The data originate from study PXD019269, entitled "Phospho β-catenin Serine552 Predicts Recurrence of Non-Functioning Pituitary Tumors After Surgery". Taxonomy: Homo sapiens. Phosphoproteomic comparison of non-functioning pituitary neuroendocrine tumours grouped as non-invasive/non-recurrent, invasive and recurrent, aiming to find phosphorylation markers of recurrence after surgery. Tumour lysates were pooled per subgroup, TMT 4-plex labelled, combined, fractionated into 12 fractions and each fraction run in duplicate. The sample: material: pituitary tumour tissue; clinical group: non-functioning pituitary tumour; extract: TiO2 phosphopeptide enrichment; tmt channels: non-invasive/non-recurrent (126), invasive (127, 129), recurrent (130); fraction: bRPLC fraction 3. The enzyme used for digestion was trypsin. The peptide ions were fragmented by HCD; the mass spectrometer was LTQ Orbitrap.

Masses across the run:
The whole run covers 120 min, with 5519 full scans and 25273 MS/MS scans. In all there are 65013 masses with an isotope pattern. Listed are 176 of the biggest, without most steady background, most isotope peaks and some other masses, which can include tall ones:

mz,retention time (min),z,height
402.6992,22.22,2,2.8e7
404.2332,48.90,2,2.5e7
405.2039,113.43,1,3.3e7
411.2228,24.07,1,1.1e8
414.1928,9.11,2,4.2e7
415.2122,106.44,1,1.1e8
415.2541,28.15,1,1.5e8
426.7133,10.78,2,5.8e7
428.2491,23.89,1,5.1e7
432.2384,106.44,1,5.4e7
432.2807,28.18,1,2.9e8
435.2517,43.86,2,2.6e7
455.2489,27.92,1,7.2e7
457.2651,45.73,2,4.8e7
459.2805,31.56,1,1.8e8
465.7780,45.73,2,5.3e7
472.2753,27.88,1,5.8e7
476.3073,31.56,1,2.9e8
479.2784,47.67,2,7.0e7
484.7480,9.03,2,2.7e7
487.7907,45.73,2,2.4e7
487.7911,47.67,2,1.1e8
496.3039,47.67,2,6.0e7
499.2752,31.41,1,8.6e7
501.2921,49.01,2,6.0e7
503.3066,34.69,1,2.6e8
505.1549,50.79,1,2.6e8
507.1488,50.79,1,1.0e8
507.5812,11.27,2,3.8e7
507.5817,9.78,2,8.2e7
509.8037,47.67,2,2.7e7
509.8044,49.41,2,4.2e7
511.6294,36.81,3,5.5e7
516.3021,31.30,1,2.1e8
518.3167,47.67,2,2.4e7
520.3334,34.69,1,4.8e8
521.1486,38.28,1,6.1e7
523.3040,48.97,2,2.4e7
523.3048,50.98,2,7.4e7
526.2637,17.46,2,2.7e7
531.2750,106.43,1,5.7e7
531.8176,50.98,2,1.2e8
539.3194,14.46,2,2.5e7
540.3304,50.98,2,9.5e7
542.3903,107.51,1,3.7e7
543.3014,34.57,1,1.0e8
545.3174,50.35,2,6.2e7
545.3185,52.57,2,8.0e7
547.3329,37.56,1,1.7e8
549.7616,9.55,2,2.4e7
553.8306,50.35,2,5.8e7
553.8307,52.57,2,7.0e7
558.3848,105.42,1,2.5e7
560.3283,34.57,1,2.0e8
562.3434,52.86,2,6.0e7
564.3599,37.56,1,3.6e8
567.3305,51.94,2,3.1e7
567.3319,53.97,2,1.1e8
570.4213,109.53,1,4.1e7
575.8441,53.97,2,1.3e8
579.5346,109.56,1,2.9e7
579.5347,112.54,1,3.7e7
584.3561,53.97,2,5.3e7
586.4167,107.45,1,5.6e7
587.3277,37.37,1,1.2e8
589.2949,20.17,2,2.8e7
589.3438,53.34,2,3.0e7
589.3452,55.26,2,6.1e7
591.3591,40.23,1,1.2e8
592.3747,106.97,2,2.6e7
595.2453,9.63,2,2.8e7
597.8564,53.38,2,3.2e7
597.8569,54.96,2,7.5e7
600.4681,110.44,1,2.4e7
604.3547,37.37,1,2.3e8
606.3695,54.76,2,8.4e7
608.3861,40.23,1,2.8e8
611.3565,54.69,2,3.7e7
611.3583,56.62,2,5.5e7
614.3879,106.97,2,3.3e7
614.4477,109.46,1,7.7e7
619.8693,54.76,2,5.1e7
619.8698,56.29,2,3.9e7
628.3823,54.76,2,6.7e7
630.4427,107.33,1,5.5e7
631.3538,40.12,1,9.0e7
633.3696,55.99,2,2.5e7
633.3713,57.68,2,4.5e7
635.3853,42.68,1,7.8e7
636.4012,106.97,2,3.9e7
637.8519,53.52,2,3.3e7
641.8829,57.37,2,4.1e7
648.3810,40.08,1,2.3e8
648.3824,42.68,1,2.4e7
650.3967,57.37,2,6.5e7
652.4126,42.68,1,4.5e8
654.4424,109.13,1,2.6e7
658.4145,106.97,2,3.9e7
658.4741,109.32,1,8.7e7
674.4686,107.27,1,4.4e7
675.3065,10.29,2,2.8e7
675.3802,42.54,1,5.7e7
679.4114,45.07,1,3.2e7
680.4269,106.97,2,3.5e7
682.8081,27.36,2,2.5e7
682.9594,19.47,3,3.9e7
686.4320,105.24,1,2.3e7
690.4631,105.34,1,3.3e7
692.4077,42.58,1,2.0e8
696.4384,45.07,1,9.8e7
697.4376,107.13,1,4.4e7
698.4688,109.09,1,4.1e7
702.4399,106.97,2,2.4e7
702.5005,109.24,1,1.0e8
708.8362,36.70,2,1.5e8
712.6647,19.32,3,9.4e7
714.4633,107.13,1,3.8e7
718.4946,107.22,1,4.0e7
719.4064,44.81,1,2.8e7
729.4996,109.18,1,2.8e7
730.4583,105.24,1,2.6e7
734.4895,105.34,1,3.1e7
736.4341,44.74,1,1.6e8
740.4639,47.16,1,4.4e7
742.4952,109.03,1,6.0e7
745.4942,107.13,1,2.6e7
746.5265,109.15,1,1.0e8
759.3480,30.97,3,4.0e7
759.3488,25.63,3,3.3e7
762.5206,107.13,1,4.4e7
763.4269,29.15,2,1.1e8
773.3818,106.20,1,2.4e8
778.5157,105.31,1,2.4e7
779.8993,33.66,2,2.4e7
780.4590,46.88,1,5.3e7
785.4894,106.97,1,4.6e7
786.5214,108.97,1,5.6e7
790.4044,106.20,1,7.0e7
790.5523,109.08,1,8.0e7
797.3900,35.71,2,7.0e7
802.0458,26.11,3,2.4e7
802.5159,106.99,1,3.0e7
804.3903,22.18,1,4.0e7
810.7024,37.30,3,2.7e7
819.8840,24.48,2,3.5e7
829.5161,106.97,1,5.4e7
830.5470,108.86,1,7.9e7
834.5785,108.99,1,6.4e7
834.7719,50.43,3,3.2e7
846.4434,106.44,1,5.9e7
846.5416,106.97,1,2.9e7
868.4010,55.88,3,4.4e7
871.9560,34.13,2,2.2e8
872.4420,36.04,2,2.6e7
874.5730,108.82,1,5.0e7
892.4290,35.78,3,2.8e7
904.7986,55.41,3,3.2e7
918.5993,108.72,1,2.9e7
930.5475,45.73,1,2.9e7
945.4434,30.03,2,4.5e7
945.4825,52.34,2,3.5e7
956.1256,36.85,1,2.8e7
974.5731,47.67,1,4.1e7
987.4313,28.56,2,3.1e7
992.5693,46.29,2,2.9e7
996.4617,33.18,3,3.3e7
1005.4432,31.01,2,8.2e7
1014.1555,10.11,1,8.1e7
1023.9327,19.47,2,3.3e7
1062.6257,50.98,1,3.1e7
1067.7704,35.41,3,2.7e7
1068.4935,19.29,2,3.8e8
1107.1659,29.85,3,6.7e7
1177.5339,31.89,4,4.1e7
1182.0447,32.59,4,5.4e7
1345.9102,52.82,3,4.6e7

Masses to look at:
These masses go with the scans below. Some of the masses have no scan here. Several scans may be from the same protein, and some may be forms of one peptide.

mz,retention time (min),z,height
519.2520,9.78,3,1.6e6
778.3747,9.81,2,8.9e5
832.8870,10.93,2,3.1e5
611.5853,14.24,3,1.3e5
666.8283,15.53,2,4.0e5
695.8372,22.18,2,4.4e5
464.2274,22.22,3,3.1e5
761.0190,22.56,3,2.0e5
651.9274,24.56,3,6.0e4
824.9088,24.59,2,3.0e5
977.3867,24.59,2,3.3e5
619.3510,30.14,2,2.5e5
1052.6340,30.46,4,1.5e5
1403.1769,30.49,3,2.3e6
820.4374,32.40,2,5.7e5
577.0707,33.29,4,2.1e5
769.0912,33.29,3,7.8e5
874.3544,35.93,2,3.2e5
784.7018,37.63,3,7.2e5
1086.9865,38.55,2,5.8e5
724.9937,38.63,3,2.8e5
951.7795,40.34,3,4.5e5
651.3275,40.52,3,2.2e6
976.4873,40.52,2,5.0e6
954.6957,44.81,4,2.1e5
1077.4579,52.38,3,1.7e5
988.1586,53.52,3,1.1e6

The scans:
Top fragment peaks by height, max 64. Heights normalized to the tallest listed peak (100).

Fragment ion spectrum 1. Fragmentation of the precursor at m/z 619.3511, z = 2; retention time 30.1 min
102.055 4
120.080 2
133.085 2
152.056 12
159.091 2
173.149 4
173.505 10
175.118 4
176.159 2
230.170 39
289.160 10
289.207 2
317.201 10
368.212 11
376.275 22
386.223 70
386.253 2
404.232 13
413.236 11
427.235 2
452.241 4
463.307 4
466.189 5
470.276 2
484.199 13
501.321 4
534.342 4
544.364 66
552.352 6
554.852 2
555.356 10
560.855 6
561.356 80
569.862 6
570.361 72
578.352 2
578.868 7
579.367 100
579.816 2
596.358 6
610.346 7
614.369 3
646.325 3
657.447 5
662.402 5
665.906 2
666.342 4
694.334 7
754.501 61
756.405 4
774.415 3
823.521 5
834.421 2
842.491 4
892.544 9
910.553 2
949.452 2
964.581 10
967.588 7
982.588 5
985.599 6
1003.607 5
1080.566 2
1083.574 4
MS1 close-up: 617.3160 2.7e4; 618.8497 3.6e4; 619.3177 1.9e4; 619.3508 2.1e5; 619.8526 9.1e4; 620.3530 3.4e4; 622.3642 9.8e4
Interpretation: (tmt)-SS(ph)PLPAK(tmt)
Assignment confidence: 95%
Peak labels: y1 +K(tmt) at 376.275 | y3 +PA at 544.364 | y4 +L at 657.447 | y5 +P at 754.501 | b1 +(tmt)-S at 317.201 | b2 +S(ph) at 484.199 | b4 +PL at 694.334 | y6-H3PO4 at 823.521 | b2-H3PO4 at 386.223 | b2-H2O at 466.189 | b4-H3PO4 at 596.358 | a1 at 289.207 | a4 at 666.342 | parent-H3PO4 2+ at 570.361 | parent-H2O 2+ at 610.346 | intact tag at 230.170

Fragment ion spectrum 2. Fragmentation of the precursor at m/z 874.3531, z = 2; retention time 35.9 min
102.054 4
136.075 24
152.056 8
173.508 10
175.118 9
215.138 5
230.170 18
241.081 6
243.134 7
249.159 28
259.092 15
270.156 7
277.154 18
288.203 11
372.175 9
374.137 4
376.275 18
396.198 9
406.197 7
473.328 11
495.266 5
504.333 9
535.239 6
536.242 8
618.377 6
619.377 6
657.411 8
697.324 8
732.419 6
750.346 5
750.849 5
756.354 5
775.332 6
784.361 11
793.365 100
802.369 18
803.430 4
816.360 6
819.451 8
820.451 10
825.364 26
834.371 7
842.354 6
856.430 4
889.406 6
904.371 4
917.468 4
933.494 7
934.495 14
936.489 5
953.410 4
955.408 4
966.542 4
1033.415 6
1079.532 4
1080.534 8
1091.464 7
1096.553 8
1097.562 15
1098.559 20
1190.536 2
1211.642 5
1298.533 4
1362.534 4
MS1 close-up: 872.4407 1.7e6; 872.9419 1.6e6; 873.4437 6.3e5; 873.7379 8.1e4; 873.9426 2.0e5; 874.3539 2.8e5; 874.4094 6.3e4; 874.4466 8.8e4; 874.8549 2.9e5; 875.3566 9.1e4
Interpretation: (ac)-ARGS(ph)VSDEEM(ox)MELR
Assignment confidence: 70%
Lower-ranked matches: (ac)-ARGSVS(ph)DEEM(ox)MELR (10%); (ac)-ARGSVS(ph)DEEMM(ox)ELR (10%)
Same sequence; the site is what is uncertain.
Peak labels (first sequence): y1 +R at 175.118 | y2 +L at 288.203 | y7 at 953.410 | b2 +(ac)-AR at 270.156 | y7-CH4SO at 889.406 | y9-CH4SO at 1091.464 | y10-CH4SO at 1190.536 | b4-H3PO4 at 396.198 | b5-H3PO4 at 495.266 | b7-H3PO4 at 697.324 | b9-H3PO4 at 955.408 | b12-H3PO4 at 1362.534 | parent-H3PO4 2+ at 825.364 | parent-CH4SO 2+ at 842.354 | imm. E at 102.054

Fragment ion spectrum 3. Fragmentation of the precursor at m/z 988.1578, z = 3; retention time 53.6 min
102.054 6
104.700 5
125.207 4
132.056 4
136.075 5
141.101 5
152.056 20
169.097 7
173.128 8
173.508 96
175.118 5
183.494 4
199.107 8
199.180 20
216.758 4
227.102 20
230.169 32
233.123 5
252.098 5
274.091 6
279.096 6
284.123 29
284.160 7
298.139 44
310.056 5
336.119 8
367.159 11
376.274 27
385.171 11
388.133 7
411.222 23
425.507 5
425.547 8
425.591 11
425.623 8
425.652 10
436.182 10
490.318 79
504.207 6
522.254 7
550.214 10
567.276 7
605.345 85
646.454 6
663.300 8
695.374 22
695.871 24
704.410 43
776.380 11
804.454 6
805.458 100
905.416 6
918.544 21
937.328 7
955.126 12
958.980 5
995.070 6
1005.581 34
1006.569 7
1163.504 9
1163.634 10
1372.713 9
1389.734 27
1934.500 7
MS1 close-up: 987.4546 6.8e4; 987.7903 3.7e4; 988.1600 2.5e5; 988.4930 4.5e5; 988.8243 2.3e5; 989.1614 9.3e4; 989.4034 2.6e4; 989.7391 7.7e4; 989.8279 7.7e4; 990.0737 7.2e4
Interpretation: LIDDYGVEEEPAELPEGTSLTVDNK(tmt)
Assignment confidence: 99%
Peak labels: y1 +K(tmt) at 376.274 | y2 +N at 490.318 | y3 +D at 605.345 | y4 +V at 704.410 | y5 +T at 805.458 | y6 +L at 918.544 | y7 +S at 1005.581 | y9 +GT at 1163.634 | y11 +PE at 1389.734 | y11 2+ at 695.374 | b7 at 776.380 | b8 +E at 905.416 | b10 +EE at 1163.504 | y11-NH3 at 1372.713 | a2 at 199.180 | int(PA-CO) at 141.101 | int(PA) at 169.097 | int(EP-CO) at 199.107 | int(EP) at 227.102 | int(DY) at 279.096 | int(PEG) at 284.123 | int(EPA) at 298.139 | int(DYG) at 336.119 | int(PEGT) at 385.171 | int(EEE) at 388.133 | int(PAEL) at 411.222 | imm. E at 102.054 | imm. Y at 136.075 | intact tag at 230.169 | y11 2+ isotope at 695.871

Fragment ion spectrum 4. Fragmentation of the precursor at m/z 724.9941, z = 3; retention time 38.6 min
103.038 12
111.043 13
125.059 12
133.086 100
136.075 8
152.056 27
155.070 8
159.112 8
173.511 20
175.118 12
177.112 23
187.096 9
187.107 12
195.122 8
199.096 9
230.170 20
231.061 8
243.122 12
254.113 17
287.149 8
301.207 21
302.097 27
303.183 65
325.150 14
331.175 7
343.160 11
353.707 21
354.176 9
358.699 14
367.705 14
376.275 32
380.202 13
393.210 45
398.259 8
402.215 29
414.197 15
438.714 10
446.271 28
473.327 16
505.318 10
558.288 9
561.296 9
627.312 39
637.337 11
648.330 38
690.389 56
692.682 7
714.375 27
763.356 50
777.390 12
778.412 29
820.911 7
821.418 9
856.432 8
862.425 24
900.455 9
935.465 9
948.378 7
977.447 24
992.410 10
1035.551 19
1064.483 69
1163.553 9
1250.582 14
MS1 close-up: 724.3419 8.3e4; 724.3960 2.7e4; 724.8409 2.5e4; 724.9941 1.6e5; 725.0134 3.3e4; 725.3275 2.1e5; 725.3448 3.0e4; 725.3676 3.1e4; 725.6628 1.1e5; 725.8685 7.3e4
Interpretation: (tmt)-APC(cam)S(ph)PTSVSDVDSDALSR
Assignment confidence: 98%
Peak labels: y1 +R at 175.118 | y4 +ALS at 446.271 | y5 +D at 561.296 | y6 +S at 648.330 | y7 +D at 763.356 | y8 +V at 862.425 | y9 +D at 977.447 | y10 +S at 1064.483 | y11 +V at 1163.553 | y12 +S at 1250.582 | b1 +(tmt)-A at 301.207 | b2 +P at 398.259 | b3 +C(cam) at 558.288 | b4-H3PO4 at 627.312 | b7-H2O at 992.410 | intact tag at 230.170

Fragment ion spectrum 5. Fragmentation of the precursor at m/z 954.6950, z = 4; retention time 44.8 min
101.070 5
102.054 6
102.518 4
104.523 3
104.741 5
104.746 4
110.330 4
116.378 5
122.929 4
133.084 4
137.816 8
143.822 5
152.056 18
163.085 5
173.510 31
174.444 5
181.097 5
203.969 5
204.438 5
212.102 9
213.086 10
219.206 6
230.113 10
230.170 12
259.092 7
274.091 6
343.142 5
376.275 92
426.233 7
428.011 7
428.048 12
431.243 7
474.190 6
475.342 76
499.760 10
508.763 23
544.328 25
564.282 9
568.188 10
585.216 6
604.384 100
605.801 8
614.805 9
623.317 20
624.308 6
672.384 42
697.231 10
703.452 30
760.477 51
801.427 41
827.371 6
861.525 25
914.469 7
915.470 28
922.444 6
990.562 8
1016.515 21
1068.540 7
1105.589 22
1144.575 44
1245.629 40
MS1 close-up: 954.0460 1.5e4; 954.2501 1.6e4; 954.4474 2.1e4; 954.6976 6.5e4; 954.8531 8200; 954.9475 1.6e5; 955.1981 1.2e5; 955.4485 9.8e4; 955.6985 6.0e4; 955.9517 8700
Interpretation: (tmt)-SNIQENTQTPTVQEES(ph)EEEEVDETGVEVK(tmt)
Assignment confidence: 65%
Lower-ranked matches: (tmt)-SNIQENTQTPT(ph)VQEESEEEEVDETGVEVK(tmt) (35%)
Same sequence; the site is what is uncertain.
Peak labels (first sequence): y1 +K(tmt) at 376.275 | y2 +V at 475.342 | y3 +E at 604.384 | y4 +V at 703.452 | y5 +G at 760.477 | y6 +T at 861.525 | y7 +E at 990.562 | y8 +D at 1105.589 | b2 +(tmt)-SN at 431.243 | b3 +I at 544.328 | b4 +Q at 672.384 | b5 +E at 801.427 | b6 +N at 915.470 | b7 +T at 1016.515 | b8 +Q at 1144.575 | b9 +T at 1245.629 | int(TQ-H2O) at 212.102 | int(TQ) at 230.113 | int(EE) at 259.092 | int(PTVQ) at 426.233 | imm. Q at 101.070 | imm. E at 102.054 | intact tag at 230.170

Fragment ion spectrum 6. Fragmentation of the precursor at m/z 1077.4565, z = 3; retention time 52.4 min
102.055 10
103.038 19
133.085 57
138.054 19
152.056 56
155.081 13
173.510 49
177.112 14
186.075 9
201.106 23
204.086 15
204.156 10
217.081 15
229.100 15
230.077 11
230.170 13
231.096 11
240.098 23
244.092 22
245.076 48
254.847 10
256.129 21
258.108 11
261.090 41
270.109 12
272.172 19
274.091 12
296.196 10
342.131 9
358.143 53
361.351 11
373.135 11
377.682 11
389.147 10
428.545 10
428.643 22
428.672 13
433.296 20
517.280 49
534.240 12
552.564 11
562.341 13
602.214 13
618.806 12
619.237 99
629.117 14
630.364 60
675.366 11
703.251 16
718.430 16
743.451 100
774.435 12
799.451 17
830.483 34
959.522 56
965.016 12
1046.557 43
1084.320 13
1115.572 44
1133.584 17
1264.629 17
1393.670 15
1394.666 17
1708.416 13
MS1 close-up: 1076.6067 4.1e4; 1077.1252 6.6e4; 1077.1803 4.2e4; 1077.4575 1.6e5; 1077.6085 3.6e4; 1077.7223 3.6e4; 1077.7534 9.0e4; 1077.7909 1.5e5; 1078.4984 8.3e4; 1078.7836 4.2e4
Interpretation: (tmt)-TGEILSESSMENDDEATEVTDEPMEQD
Assignment confidence: 90%
Peak labels: y5 at 619.237 | b3 +(tmt)-TGE at 517.280 | b4 +I at 630.364 | b5 +L at 743.451 | b6 +S at 830.483 | b7 +E at 959.522 | b8 +S at 1046.557 | b9 +S at 1133.584 | b10 +M at 1264.629 | b11 +E at 1393.670 | y2-H2O at 244.092 | y2-NH3 at 245.076 | y3-H2O at 373.135 | y5-NH3 at 602.214 | b9-H2O at 1115.572 | int(PM-CO) at 201.106 | int(SE) at 217.081 | int(PM) at 229.100 | int(ND) at 230.077 | int(TE) at 231.096 | int(EQ-H2O) at 240.098 | int(EQ) at 258.108 | int(ME) at 261.090 | int(DEP) at 342.131 | int(EPM) at 358.143 | int(MEQ) at 389.147 | imm. E at 102.055 | intact tag at 230.170 | b11 isotope at 1394.666

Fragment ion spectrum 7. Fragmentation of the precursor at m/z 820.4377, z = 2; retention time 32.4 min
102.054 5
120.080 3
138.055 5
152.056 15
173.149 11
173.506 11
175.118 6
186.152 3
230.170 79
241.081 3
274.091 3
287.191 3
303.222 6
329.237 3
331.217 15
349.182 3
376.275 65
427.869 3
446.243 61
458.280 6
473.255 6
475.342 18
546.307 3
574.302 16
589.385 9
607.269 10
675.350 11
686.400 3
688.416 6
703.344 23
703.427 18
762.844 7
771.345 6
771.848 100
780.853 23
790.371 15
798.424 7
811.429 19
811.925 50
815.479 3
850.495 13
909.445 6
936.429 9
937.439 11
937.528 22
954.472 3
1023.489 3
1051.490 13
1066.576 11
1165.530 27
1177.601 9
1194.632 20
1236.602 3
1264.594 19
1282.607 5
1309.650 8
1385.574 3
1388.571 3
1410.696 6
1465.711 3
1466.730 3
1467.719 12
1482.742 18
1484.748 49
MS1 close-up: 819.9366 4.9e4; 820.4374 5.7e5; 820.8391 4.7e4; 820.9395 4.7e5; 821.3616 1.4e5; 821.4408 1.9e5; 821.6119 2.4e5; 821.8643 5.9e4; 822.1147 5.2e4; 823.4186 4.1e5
Interpretation: (tmt)-TDQNPTYFLRR
Assignment confidence: 90%
Peak labels: y1 +R at 175.118 | y8 at 1066.576 | y9 +Q at 1194.632 | b1 +(tmt)-T at 331.217 | b2 +D at 446.243 | b3 +Q at 574.302 | b9 at 1309.650 | y9-NH3 at 1177.601 | a1 at 303.222 | a3 at 546.307 | parent-H2O 2+ at 811.429 | parent-NH3 2+ at 811.925 | imm. F at 120.080 | intact tag at 230.170

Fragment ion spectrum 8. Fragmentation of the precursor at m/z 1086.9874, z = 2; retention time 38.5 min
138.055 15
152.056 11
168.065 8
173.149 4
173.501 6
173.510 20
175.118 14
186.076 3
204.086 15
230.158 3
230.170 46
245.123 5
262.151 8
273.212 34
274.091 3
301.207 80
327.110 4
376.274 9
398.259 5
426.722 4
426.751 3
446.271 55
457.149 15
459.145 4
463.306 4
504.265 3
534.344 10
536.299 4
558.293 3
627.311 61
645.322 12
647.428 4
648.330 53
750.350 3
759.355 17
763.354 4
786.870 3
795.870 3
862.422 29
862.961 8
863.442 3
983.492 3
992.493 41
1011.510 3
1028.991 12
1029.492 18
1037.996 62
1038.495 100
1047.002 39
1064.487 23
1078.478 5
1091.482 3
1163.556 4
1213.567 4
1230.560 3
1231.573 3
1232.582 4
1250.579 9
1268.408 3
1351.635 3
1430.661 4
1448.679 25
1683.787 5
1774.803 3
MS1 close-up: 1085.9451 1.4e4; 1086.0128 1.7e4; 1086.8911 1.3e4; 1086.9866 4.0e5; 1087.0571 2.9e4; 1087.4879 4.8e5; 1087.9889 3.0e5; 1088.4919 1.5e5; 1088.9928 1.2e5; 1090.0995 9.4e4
The same neutral mass as scan 4, at another charge and at about the same time. Shared peaks include that scan's y1, y4, y6, y7, y8, y10, y11 and y12.
Interpretation: (tmt)-APC(cam)S(ph)PTSVSDVDSDALSR
Assignment confidence: 98%
Peak labels: y1 +R at 175.118 | y2 +S at 262.151 | y4 +AL at 446.271 | y6 +SD at 648.330 | y7 +D at 763.354 | y8 +V at 862.422 | y10 +SD at 1064.487 | y11 +V at 1163.556 | y12 +S at 1250.579 | y13 +T at 1351.635 | y14 +P at 1448.679 | b1 +(tmt)-A at 301.207 | b2 +P at 398.259 | b3 +C(cam) at 558.293 | y2-NH3 at 245.123 | y12-H2O at 1232.582 | y14-H2O at 1430.661 | y15-H3PO4 2+ at 759.355 | y17-H3PO4 at 1774.803 | b4-H3PO4 at 627.311 | b8-H3PO4 at 1011.510 | b8-H2O at 1091.482 | b10-H3PO4 at 1213.567 | a1 at 273.212 | parent-H3PO4 2+ at 1037.996 | parent-NH3 2+ at 1078.478 | intact tag at 230.170 | parent-H3PO4 2+ isotope at 1038.495

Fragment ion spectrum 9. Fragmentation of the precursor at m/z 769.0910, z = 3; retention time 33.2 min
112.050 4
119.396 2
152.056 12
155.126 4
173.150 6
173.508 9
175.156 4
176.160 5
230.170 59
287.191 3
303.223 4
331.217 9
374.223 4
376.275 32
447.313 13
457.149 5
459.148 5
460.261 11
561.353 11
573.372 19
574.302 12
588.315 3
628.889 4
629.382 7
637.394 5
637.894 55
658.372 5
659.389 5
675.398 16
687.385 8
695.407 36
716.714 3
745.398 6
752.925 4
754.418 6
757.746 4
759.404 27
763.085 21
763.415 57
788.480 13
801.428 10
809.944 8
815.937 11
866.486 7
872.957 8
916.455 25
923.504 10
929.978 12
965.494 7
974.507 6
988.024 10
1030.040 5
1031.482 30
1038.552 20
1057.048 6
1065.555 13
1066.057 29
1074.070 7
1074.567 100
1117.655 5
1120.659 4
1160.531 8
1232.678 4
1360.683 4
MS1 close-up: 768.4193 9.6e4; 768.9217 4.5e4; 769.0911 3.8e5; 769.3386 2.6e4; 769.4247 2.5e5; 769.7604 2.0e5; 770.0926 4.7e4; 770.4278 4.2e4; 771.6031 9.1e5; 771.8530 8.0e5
Interpretation: (tmt)-TENLNDDEK(tmt)LNNAK(tmt)
Assignment confidence: 99%
Peak labels: y1 +K(tmt) at 376.275 | y2 +A at 447.313 | y3 +N at 561.353 | y4 +N at 675.398 | y5 +L at 788.480 | y6 2+ +K(tmt) at 573.372 | y7 2+ +E at 637.894 | y8 2+ +D at 695.407 | y9 2+ +D at 752.925 | y10 2+ +N at 809.944 | y11 2+ +L at 866.486 | y12 2+ +N at 923.504 | y13 2+ +E at 988.024 | b1 +(tmt)-T at 331.217 | b2 +E at 460.261 | b3 +N at 574.302 | b4 +L at 687.385 | b5 +N at 801.428 | b6 +D at 916.455 | b7 +D at 1031.482 | b8 +E at 1160.531 | b10 2+ +K(tmt)L at 815.937 | b11 2+ +N at 872.957 | b12 2+ +N at 929.978 | b13 2+ +A at 965.494 | y4-NH3 at 658.372 | y7-H2O 2+ at 628.889 | y7-NH3 2+ at 629.382 | a1 at 303.223 | a4 at 659.389 | parent-H2O 3+ at 763.085 | parent-NH3 3+ at 763.415 | intact tag at 230.170

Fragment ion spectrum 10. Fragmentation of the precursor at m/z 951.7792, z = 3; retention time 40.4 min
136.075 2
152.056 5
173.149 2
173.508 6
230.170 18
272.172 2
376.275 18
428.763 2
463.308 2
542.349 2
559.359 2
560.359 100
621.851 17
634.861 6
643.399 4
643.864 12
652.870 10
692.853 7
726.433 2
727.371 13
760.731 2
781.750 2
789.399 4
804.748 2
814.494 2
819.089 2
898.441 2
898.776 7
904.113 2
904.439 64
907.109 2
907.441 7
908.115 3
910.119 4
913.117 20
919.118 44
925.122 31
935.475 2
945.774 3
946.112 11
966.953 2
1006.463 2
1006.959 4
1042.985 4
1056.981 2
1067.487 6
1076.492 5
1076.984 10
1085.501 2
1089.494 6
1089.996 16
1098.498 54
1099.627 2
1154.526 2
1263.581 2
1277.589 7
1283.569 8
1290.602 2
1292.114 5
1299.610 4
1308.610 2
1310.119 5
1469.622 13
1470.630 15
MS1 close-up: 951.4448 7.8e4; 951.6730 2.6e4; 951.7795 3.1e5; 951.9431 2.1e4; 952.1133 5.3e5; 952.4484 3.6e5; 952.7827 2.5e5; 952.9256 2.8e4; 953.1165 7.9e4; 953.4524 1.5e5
Interpretation: (ac)-MEEK(tmt)DYSEADGLSERTT(ph)PSK(tmt)
Assignment confidence: 95%
Peak labels: y1 +K(tmt) at 376.275 | y2 +S at 463.308 | y3 +P at 560.359 | y10 2+ at 692.853 | b4 at 789.399 | b6 +DY at 1067.487 | b7 +S at 1154.526 | b8 +E at 1283.569 | b10 +AD at 1469.622 | b15 2+ at 1006.463 | b16 2+ +T at 1056.981 | y3-H2O at 542.349 | y3-NH3 2+ at 272.172 | y4-H3PO4 at 643.399 | y10-H3PO4 2+ at 643.864 | b17-H3PO4 2+ at 1098.498 | parent-H3PO4 3+ at 919.118 | parent-H2O 3+ at 945.774 | parent-NH3 3+ at 946.112 | imm. Y at 136.075 | intact tag at 230.170 | b10 isotope at 1470.630

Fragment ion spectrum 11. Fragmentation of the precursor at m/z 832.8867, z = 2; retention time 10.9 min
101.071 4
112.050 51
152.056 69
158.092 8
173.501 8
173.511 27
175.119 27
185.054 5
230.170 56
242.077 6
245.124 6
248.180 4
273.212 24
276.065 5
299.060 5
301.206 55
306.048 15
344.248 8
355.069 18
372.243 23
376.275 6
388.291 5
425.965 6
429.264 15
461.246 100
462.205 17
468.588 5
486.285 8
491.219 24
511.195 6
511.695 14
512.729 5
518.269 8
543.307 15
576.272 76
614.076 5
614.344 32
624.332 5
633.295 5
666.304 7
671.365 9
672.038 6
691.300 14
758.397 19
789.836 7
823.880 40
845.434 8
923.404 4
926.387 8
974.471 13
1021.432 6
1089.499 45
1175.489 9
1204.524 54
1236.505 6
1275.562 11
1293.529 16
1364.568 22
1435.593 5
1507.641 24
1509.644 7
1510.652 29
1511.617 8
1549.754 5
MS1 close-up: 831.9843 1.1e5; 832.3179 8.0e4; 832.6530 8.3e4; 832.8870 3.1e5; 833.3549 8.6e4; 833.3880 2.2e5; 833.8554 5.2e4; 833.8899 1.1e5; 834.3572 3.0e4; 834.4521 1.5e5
Interpretation: (tmt)-AAGGGAGSSEDDAQSR
Assignment confidence: 99%
Peak labels: y1 +R at 175.119 | y4 +AQS at 461.246 | y5 +D at 576.272 | y6 +D at 691.300 | y13 at 1236.505 | y14 +G at 1293.529 | y15 +A at 1364.568 | b1 +(tmt)-A at 301.206 | b2 +A at 372.243 | b3 +G at 429.264 | b4 +G at 486.285 | b5 +G at 543.307 | b6 +A at 614.344 | b7 +G at 671.365 | b8 +S at 758.397 | b9 +S at 845.434 | b10 +E at 974.471 | b11 +D at 1089.499 | b12 +D at 1204.524 | b13 +A at 1275.562 | y1-NH3 at 158.092 | y2-NH3 at 245.124 | a1 at 273.212 | a2 at 344.248 | parent-H2O 2+ at 823.880 | imm. Q at 101.071 | intact tag at 230.170

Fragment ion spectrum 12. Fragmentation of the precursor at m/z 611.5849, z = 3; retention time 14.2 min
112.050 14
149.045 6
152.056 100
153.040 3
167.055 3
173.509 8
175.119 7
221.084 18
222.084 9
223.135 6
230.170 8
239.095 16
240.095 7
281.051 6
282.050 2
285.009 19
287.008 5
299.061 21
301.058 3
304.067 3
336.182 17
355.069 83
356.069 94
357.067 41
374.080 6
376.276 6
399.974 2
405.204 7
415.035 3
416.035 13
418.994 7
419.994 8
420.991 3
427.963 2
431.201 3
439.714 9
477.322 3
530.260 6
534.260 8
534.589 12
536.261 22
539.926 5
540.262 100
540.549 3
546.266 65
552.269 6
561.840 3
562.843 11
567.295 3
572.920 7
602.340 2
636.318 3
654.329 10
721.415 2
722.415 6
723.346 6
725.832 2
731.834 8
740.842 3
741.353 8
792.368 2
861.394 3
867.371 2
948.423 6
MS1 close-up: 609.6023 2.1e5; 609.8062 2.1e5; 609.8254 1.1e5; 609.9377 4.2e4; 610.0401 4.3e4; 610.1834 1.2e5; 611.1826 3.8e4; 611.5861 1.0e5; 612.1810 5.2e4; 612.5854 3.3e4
Interpretation: (tmt)-SYSSSSS(ph)S(ph)PERNR
Assignment confidence: 20%
Lower-ranked matches: (tmt)-SYSSSS(ph)SS(ph)PERNR (15%); (tmt)-SYSS(ph)SSS(ph)SPERNR (10%); (tmt)-SYSS(ph)SS(ph)SSPERNR (5%)
Same sequence; the site is what is uncertain.
Peak labels (first sequence): y1 +R at 175.119 | y3 2+ +RN at 223.135 | y5 2+ +PE at 336.182 | b3 +(tmt)-SYS at 567.295 | b4 +S at 654.329 | b5 +S at 741.353 | b4-H2O at 636.318 | b5-H2O at 723.346 | intact tag at 230.170

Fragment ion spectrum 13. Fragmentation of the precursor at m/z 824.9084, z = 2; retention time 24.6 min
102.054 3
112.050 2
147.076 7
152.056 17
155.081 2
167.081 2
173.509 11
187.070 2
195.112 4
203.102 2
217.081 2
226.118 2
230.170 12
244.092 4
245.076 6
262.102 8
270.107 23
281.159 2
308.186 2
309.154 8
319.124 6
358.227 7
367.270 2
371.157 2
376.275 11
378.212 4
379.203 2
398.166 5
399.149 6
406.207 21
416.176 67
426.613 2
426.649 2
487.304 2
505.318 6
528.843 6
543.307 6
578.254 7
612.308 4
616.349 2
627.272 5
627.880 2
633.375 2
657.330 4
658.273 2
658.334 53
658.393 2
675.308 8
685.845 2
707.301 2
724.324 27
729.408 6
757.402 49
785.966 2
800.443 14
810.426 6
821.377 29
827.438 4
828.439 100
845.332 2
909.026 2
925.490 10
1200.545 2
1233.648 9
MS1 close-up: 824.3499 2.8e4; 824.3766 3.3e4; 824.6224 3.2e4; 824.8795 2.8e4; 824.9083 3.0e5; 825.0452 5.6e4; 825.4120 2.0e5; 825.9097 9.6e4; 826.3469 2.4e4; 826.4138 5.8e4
Interpretation: (tmt)-QGQDVAPPPNPGDQ
Assignment confidence: 99%
Peak labels: y1 +Q at 147.076 | y2 +D at 262.102 | y3 +G at 319.124 | y4 +P at 416.176 | y6 +PN at 627.272 | y7 +P at 724.324 | y8 +P at 821.377 | b1 +(tmt)-Q at 358.227 | b3 +GQ at 543.307 | b4 +D at 658.334 | b5 +V at 757.402 | b6 +A at 828.439 | b7 +P at 925.490 | b10 +PPN at 1233.648 | y2-H2O at 244.092 | y2-NH3 at 245.076 | y4-H2O at 398.166 | y4-NH3 at 399.149 | y7-NH3 at 707.301 | b6-H2O at 810.426 | a5 at 729.408 | a6 at 800.443 | int(PG) at 155.081 | int(PP) at 195.112 | int(PGD) at 270.107 | int(PPN) at 309.154 | int(PPPN) at 406.207 | int(PPNPGD) at 578.254 | intact tag at 230.170

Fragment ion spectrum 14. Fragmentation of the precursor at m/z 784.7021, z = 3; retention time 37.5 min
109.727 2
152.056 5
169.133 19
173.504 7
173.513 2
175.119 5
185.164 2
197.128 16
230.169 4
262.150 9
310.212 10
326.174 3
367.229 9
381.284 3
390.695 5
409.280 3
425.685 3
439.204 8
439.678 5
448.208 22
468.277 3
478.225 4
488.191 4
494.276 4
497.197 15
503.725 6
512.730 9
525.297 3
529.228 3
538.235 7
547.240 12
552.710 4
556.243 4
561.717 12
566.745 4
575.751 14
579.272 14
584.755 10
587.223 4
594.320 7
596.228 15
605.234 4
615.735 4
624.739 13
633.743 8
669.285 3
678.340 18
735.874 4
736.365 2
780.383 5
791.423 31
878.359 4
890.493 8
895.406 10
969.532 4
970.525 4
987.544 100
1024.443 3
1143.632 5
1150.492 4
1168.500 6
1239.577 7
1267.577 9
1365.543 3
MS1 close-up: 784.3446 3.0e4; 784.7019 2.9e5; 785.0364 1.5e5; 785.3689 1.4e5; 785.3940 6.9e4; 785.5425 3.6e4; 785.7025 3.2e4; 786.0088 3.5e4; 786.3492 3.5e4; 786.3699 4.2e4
Interpretation: (tmt)-HTGS(ph)GEDESGVPVLVTSESR
Assignment confidence: 99%
Peak labels: y1 +R at 175.119 | y2 +S at 262.150 | y4 +SE at 478.225 | y5 +T at 579.272 | y6 +V at 678.340 | y7 +L at 791.423 | y8 +V at 890.493 | y9 +P at 987.544 | y9 2+ at 494.276 | y11 +GV at 1143.632 | b1 +(tmt)-H at 367.229 | b2 +T at 468.277 | b3 +G at 525.297 | b6 +S(ph)GE at 878.359 | b6 2+ at 439.678 | b7 2+ +D at 497.197 | b8 2+ +E at 561.717 | b9 2+ +S at 605.234 | b10 2+ +G at 633.743 | b11 +V at 1365.543 | y9-H2O at 969.532 | y9-NH3 at 970.525 | b4-H3PO4 at 594.320 | b5-H3PO4 2+ at 326.174 | b6-H3PO4 at 780.383 | b6-H3PO4 2+ at 390.695 | b7-H3PO4 at 895.406 | b7-H3PO4 2+ at 448.208 | b7-H2O 2+ at 488.191 | b8-H3PO4 at 1024.443 | b8-H3PO4 2+ at 512.730 | b8-H2O 2+ at 552.710 | b9-H3PO4 2+ at 556.243 | b9-H2O 2+ at 596.228 | b10-H3PO4 at 1168.500 | b10-H3PO4 2+ at 584.755 | b10-H2O 2+ at 624.739 | b11-H3PO4 at 1267.577 | int(VP-CO) at 169.133 | int(VP) at 197.128 | int(PVL) at 310.212 | int(VPVL) at 409.280 | intact tag at 230.169

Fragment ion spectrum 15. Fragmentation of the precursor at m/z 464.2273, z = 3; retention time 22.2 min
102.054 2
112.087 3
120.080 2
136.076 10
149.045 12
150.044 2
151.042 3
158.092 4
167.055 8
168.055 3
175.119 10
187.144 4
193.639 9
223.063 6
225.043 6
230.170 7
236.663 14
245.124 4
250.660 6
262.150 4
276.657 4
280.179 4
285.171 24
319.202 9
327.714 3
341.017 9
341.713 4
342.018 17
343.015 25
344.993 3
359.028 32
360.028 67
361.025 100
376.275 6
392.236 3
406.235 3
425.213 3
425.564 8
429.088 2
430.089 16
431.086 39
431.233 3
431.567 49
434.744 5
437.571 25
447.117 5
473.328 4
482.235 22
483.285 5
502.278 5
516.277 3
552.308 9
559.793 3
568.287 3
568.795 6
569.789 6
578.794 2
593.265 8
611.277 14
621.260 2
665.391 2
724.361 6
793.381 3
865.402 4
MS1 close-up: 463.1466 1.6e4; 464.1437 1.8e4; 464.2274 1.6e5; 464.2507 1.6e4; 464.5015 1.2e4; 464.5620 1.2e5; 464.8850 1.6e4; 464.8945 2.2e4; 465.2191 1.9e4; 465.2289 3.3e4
Interpretation: (tmt)-RNS(ph)LEGYSR
Assignment confidence: 99%
Peak labels: y1 +R at 175.119 | y2 +S at 262.150 | y3 +Y at 425.213 | y4 +G at 482.235 | y5 +E at 611.277 | y6 +L at 724.361 | b1 2+ +(tmt)-R at 193.639 | b2 2+ +N at 250.660 | y1-NH3 at 158.092 | y2-NH3 at 245.124 | y5-H2O at 593.265 | y7-H3PO4 at 793.381 | b2-NH3 at 483.285 | b3-H3PO4 2+ at 285.171 | b4-H3PO4 2+ at 341.713 | b5-H3PO4 2+ at 406.235 | b6-H3PO4 2+ at 434.744 | b7-H3PO4 2+ at 516.277 | b8-H3PO4 2+ at 559.793 | parent-H3PO4 3+ at 431.567 | imm. E at 102.054 | imm. R-NH3 at 112.087 | imm. Y at 136.076 | intact tag at 230.170

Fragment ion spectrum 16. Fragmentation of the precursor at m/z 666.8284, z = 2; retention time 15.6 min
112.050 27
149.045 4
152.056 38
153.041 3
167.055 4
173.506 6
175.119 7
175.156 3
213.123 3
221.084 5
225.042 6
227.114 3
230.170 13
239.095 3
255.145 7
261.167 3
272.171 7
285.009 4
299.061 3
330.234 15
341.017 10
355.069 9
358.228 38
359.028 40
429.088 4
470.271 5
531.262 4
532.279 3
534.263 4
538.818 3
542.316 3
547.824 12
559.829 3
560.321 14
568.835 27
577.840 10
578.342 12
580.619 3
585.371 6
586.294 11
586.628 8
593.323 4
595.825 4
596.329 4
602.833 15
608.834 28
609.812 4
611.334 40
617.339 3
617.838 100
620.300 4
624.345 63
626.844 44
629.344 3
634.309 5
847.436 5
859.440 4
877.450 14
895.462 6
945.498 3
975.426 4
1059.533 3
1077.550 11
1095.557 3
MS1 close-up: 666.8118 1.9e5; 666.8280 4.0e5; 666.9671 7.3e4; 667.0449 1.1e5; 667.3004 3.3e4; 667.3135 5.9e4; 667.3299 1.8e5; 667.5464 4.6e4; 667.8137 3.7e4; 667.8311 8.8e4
Interpretation: (tmt)-QPSS(ph)PGPTPR
Assignment confidence: 98%
Peak labels: y1 +R at 175.119 | y2 +P at 272.171 | y4 +PT at 470.271 | y6 +PG at 624.345 | y9 +PSS(ph) at 975.426 | b1 +(tmt)-Q at 358.228 | b3 +PS at 542.316 | y2-NH3 at 255.145 | y9-H3PO4 at 877.450 | b4-H3PO4 at 611.334 | a1 at 330.234 | parent-H3PO4 2+ at 617.838 | intact tag at 230.170

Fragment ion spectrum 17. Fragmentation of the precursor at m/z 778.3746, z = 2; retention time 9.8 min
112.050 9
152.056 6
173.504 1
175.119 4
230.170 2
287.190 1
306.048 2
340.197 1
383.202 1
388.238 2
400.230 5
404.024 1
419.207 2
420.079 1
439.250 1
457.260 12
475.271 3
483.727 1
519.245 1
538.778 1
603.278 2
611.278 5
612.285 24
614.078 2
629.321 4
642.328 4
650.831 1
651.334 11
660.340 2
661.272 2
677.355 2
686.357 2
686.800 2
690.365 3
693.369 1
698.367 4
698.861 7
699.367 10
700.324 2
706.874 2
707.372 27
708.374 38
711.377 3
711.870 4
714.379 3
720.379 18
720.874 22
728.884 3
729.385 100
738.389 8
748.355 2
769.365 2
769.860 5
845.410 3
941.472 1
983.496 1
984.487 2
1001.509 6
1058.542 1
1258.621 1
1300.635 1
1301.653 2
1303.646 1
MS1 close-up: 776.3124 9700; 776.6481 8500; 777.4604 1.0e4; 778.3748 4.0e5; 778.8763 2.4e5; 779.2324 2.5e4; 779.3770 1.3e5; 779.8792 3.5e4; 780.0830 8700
Interpretation: (tmt)-GTS(ph)PSSSSRPQR
Assignment confidence: 80%
Peak labels: y1 +R at 175.119 | y3 +PQ at 400.230 | y9 at 1001.509 | b1 +(tmt)-G at 287.190 | b2 +T at 388.238 | y3-NH3 at 383.202 | y9-H2O at 983.496 | y9-NH3 at 984.487 | b3-H3PO4 at 457.260 | b9-H3PO4 at 1058.542 | b11-H3PO4 2+ at 642.328 | parent-H3PO4 2+ at 729.385 | parent-H2O 2+ at 769.365 | parent-NH3 2+ at 769.860 | intact tag at 230.170

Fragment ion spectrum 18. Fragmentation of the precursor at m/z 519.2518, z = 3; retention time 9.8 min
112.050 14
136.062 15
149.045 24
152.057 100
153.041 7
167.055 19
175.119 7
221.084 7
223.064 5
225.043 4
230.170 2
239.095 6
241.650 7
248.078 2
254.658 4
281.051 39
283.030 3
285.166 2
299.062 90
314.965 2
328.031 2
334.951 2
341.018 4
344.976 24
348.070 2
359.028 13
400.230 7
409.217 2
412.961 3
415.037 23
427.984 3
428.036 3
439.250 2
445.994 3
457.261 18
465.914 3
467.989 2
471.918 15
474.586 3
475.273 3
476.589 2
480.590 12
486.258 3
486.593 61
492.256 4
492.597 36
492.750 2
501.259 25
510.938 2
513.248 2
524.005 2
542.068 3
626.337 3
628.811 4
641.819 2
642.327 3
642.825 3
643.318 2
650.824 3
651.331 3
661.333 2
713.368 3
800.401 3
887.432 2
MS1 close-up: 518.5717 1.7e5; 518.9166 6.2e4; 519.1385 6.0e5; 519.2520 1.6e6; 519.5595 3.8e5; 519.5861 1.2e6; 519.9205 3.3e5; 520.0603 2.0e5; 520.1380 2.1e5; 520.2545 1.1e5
Interpretation: (tmt)-GTS(ph)PSSSSRPQR
Assignment confidence: 75%
Lower-ranked matches: (tmt)-GTSPS(ph)SSSRPQR (5%); (tmt)-GT(ph)SPSSSSRPQR (5%)
Same sequence; the site is what is uncertain.
Peak labels (first sequence): y1 +R at 175.119 | y3 +PQ at 400.230 | y7 2+ at 409.217 | y9 2+ +PS at 501.259 | y2-H2O at 285.166 | y5-NH3 at 626.337 | y6-NH3 at 713.368 | y7-NH3 at 800.401 | y8-NH3 at 887.432 | y9-H2O 2+ at 492.256 | y9-NH3 2+ at 492.750 | b3-H3PO4 at 457.261 | b11-H3PO4 2+ at 642.327 | parent-H3PO4 3+ at 486.593 | parent-H2O 3+ at 513.248 | intact tag at 230.170 | b11-H3PO4 2+ isotope at 642.825

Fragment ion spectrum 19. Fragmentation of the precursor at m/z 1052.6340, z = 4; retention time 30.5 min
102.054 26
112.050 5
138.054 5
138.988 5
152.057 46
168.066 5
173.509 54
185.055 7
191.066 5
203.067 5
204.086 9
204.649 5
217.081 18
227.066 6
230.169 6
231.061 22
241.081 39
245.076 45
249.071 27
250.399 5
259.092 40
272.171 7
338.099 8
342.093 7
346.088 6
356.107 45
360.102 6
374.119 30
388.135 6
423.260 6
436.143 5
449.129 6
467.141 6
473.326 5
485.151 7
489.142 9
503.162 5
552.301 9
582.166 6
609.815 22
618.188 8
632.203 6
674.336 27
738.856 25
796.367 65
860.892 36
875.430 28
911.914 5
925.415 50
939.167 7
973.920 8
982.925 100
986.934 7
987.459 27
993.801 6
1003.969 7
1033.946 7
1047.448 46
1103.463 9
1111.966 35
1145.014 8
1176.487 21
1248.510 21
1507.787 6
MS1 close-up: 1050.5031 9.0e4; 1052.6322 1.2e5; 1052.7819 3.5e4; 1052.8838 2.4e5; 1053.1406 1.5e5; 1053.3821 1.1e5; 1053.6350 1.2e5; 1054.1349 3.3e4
Interpretation: (tmt)-K(tmt)EEEEDEEDEEDEEEEEDEEDEDEEEDDDD
Assignment confidence: 90%
Peak labels: y2 +DD at 249.071 | b3 2+ +(tmt)-K(tmt)EE at 423.260 | b5 2+ +EE at 552.301 | b6 2+ +D at 609.815 | b7 2+ +E at 674.336 | b8 2+ +E at 738.856 | b9 2+ +D at 796.367 | b10 2+ +E at 860.892 | b11 2+ +E at 925.415 | b12 2+ +D at 982.925 | b13 2+ +E at 1047.448 | b14 2+ +E at 1111.966 | b15 2+ +E at 1176.487 | y2-H2O at 231.061 | y3-H2O at 346.088 | b12-H2O 2+ at 973.920 | b14-NH3 2+ at 1103.463 | int(ED-CO) at 217.081 | int(ED-H2O) at 227.066 | int(EE-H2O) at 241.081 | int(ED) at 245.076 | int(EE) at 259.092 | int(DED-H2O) at 342.093 | int(EED-H2O) at 356.107 | int(DED) at 360.102 | int(EED) at 374.119 | int(EEE) at 388.135 | int(DEED) at 489.142 | int(EEED) at 503.162 | imm. E at 102.054 | intact tag at 230.169

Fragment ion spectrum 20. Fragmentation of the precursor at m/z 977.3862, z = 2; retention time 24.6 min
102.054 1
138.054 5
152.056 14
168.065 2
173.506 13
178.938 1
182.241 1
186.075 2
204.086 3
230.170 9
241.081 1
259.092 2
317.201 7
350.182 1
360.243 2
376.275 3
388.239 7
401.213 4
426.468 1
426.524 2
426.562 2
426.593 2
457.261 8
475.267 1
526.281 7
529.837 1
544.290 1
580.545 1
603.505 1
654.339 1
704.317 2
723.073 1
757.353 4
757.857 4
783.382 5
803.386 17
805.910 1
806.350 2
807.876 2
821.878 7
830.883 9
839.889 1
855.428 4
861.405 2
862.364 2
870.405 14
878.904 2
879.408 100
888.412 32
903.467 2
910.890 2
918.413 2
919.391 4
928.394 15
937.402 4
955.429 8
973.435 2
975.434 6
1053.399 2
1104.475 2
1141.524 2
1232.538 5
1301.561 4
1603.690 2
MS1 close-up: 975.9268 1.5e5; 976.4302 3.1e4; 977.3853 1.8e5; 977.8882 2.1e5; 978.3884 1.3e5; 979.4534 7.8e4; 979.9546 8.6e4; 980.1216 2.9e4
Interpretation: (tmt)-SAS(ph)S(ph)GAEGDVSSEREP
Assignment confidence: 99%
Peak labels: y3 +REP at 401.213 | y6 +SSE at 704.317 | y7 +V at 803.386 | y8 +D at 918.413 | y9 +G at 975.434 | y10 +E at 1104.475 | y12 +GA at 1232.538 | b1 +(tmt)-S at 317.201 | b2 +A at 388.239 | y13-H3PO4 at 1301.561 | b3-H3PO4 at 457.261 | b9-H3PO4 at 1053.399 | b14-H3PO4 2+ at 806.350 | a2 at 360.243 | parent-H3PO4 2+ at 928.394 | imm. E at 102.054 | intact tag at 230.170

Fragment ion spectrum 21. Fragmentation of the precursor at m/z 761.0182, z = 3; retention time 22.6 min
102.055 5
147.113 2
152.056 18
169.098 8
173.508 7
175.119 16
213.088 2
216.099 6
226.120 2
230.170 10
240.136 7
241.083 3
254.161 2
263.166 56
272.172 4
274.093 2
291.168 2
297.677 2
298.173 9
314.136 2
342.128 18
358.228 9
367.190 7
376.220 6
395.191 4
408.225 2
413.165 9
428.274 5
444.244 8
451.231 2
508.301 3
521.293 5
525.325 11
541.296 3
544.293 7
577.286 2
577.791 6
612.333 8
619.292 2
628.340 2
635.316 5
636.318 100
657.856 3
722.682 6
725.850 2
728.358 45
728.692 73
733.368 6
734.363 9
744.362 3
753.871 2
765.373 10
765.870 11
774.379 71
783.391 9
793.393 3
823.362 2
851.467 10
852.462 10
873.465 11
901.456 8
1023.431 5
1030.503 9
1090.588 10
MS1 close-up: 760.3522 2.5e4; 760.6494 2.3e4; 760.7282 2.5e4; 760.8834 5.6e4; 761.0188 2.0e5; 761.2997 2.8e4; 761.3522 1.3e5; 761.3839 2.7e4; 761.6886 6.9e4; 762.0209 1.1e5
Interpretation: (tmt)-QYDPPAESQQSES(ph)PPRR
Assignment confidence: 95%
Peak labels: y1 +R at 175.119 | y3 +PR at 428.274 | y4 +P at 525.325 | y4 2+ at 263.166 | y14 2+ at 823.362 | b1 +(tmt)-Q at 358.228 | b2 +Y at 521.293 | b3 +D at 636.318 | b4 +P at 733.368 | b6 +PA at 901.456 | b7 +E at 1030.503 | y4-NH3 at 508.301 | y5-H3PO4 2+ at 297.677 | y10-H3PO4 2+ at 577.286 | y13-H3PO4 2+ at 725.850 | y14-H3PO4 2+ at 774.379 | b3-NH3 at 619.292 | a6 at 873.465 | parent-H3PO4 3+ at 728.358 | int(PA) at 169.098 | int(DP) at 213.088 | int(SQ) at 216.099 | int(PR) at 254.161 | int(PPAE) at 395.191 | imm. E at 102.055 | intact tag at 230.170 | parent-H3PO4 3+ isotope at 728.692

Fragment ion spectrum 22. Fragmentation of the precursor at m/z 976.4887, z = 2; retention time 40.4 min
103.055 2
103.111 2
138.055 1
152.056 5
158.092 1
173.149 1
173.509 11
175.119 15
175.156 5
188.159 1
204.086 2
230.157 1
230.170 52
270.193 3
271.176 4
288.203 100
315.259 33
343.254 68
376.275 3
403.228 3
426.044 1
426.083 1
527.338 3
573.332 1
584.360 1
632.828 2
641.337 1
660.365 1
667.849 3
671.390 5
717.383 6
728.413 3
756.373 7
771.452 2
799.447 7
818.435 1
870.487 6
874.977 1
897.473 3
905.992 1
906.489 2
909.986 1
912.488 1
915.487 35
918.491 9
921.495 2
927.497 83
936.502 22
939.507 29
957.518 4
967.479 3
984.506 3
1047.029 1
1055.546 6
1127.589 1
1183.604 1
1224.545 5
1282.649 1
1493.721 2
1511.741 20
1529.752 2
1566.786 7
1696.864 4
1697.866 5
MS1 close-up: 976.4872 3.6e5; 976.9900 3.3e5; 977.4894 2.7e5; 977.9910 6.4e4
Interpretation: (tmt)-LPSGSGAAS(ph)PTGSAVDIR
Assignment confidence: 99%
Peak labels: y1 +R at 175.119 | y2 +I at 288.203 | y3 +D at 403.228 | y5 +AV at 573.332 | y6 +S at 660.365 | y7 +G at 717.383 | y8 +T at 818.435 | y9 +P at 915.487 | b1 +(tmt)-L at 343.254 | b3 +PS at 527.338 | b4 +G at 584.360 | b5 +S at 671.390 | b6 +G at 728.413 | b7 +A at 799.447 | b8 +A at 870.487 | y1-NH3 at 158.092 | y2-H2O at 270.193 | y2-NH3 at 271.176 | y9-H2O at 897.473 | y10-H3PO4 at 984.506 | y11-H3PO4 at 1055.546 | y13-H3PO4 at 1183.604 | y17-H3PO4 at 1511.741 | y17-H3PO4 2+ at 756.373 | b9-H3PO4 at 939.507 | b16-H3PO4 at 1566.786 | a1 at 315.259 | a7 at 771.452 | parent-H3PO4 2+ at 927.497 | parent-H2O 2+ at 967.479 | intact tag at 230.170

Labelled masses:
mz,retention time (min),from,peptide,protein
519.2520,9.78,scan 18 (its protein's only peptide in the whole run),(tmt)-GTS(ph)PSSSSRPQR (site uncertain),NUP93 (rests on one peptide)
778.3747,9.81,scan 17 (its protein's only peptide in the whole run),(tmt)-GTS(ph)PSSSSRPQR (uncertain),"NUP93, if the peptide is right (rests on one peptide)"
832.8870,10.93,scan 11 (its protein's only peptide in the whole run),(tmt)-AAGGGAGSSEDDAQSR,GOLPH3 (rests on one peptide)
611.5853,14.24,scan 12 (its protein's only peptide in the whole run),(tmt)-SYSSSSS(ph)S(ph)PERNR (only a guess),"ZRANB2, if the peptide is right (rests on one peptide)"
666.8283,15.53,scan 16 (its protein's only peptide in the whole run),(tmt)-QPSS(ph)PGPTPR,SNTA1 (rests on one peptide)
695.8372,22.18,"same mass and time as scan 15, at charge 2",(tmt)-RNS(ph)LEGYSR,RBM15B
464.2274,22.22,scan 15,(tmt)-RNS(ph)LEGYSR,RBM15B
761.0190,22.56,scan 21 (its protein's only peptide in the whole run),(tmt)-QYDPPAESQQSES(ph)PPRR,KLC3 (rests on one peptide)
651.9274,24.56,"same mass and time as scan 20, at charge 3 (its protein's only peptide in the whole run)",(tmt)-SAS(ph)S(ph)GAEGDVSSEREP,DTD1 (rests on one peptide)
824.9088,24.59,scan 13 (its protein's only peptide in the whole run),(tmt)-QGQDVAPPPNPGDQ,MAPRE3 (rests on one peptide)
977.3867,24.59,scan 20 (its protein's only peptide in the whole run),(tmt)-SAS(ph)S(ph)GAEGDVSSEREP,DTD1 (rests on one peptide)
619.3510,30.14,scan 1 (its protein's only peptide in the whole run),(tmt)-SS(ph)PLPAK(tmt),MEPCE (rests on one peptide)
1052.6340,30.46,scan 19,(tmt)-K(tmt)EEEEDEEDEEDEEEEEDEEDEDEEEDDDD,HMGB1
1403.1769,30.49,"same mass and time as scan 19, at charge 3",(tmt)-K(tmt)EEEEDEEDEEDEEEEEDEEDEDEEEDDDD,HMGB1
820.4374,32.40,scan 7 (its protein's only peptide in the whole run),(tmt)-TDQNPTYFLRR,NT5DC3 (rests on one peptide)
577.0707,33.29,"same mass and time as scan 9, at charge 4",(tmt)-TENLNDDEK(tmt)LNNAK(tmt),LCP1
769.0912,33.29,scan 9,(tmt)-TENLNDDEK(tmt)LNNAK(tmt),LCP1
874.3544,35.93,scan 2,(ac)-ARGS(ph)VSDEEM(ox)MELR (site uncertain),LCP1
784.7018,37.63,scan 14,(tmt)-HTGS(ph)GEDESGVPVLVTSESR,ANK2
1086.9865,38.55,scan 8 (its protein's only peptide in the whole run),(tmt)-APC(cam)S(ph)PTSVSDVDSDALSR,KNDC1 (rests on one peptide)
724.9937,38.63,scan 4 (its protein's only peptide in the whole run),(tmt)-APC(cam)S(ph)PTSVSDVDSDALSR,KNDC1 (rests on one peptide)
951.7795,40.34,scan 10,(ac)-MEEK(tmt)DYSEADGLSERTT(ph)PSK(tmt),EPB41L1
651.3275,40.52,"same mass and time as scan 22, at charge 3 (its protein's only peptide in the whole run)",(tmt)-LPSGSGAAS(ph)PTGSAVDIR,AHNAK (rests on one peptide)
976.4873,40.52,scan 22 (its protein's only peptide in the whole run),(tmt)-LPSGSGAAS(ph)PTGSAVDIR,AHNAK (rests on one peptide)
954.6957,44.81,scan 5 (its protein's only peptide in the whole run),(tmt)-SNIQENTQTPTVQEES(ph)EEEEVDETGVEVK(tmt) (site uncertain),NACA (rests on one peptide)
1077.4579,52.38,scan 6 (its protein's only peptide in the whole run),(tmt)-TGEILSESSMENDDEATEVTDEPMEQD,PPP4R2 (rests on one peptide)
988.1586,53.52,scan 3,LIDDYGVEEEPAELPEGTSLTVDNK(tmt),PURA

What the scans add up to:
- Scans 2 and 9: 2 peptides of Plastin-2 (LCP1, P13796). These scans cover residues 2-15 and 571-584 of its 627 residues.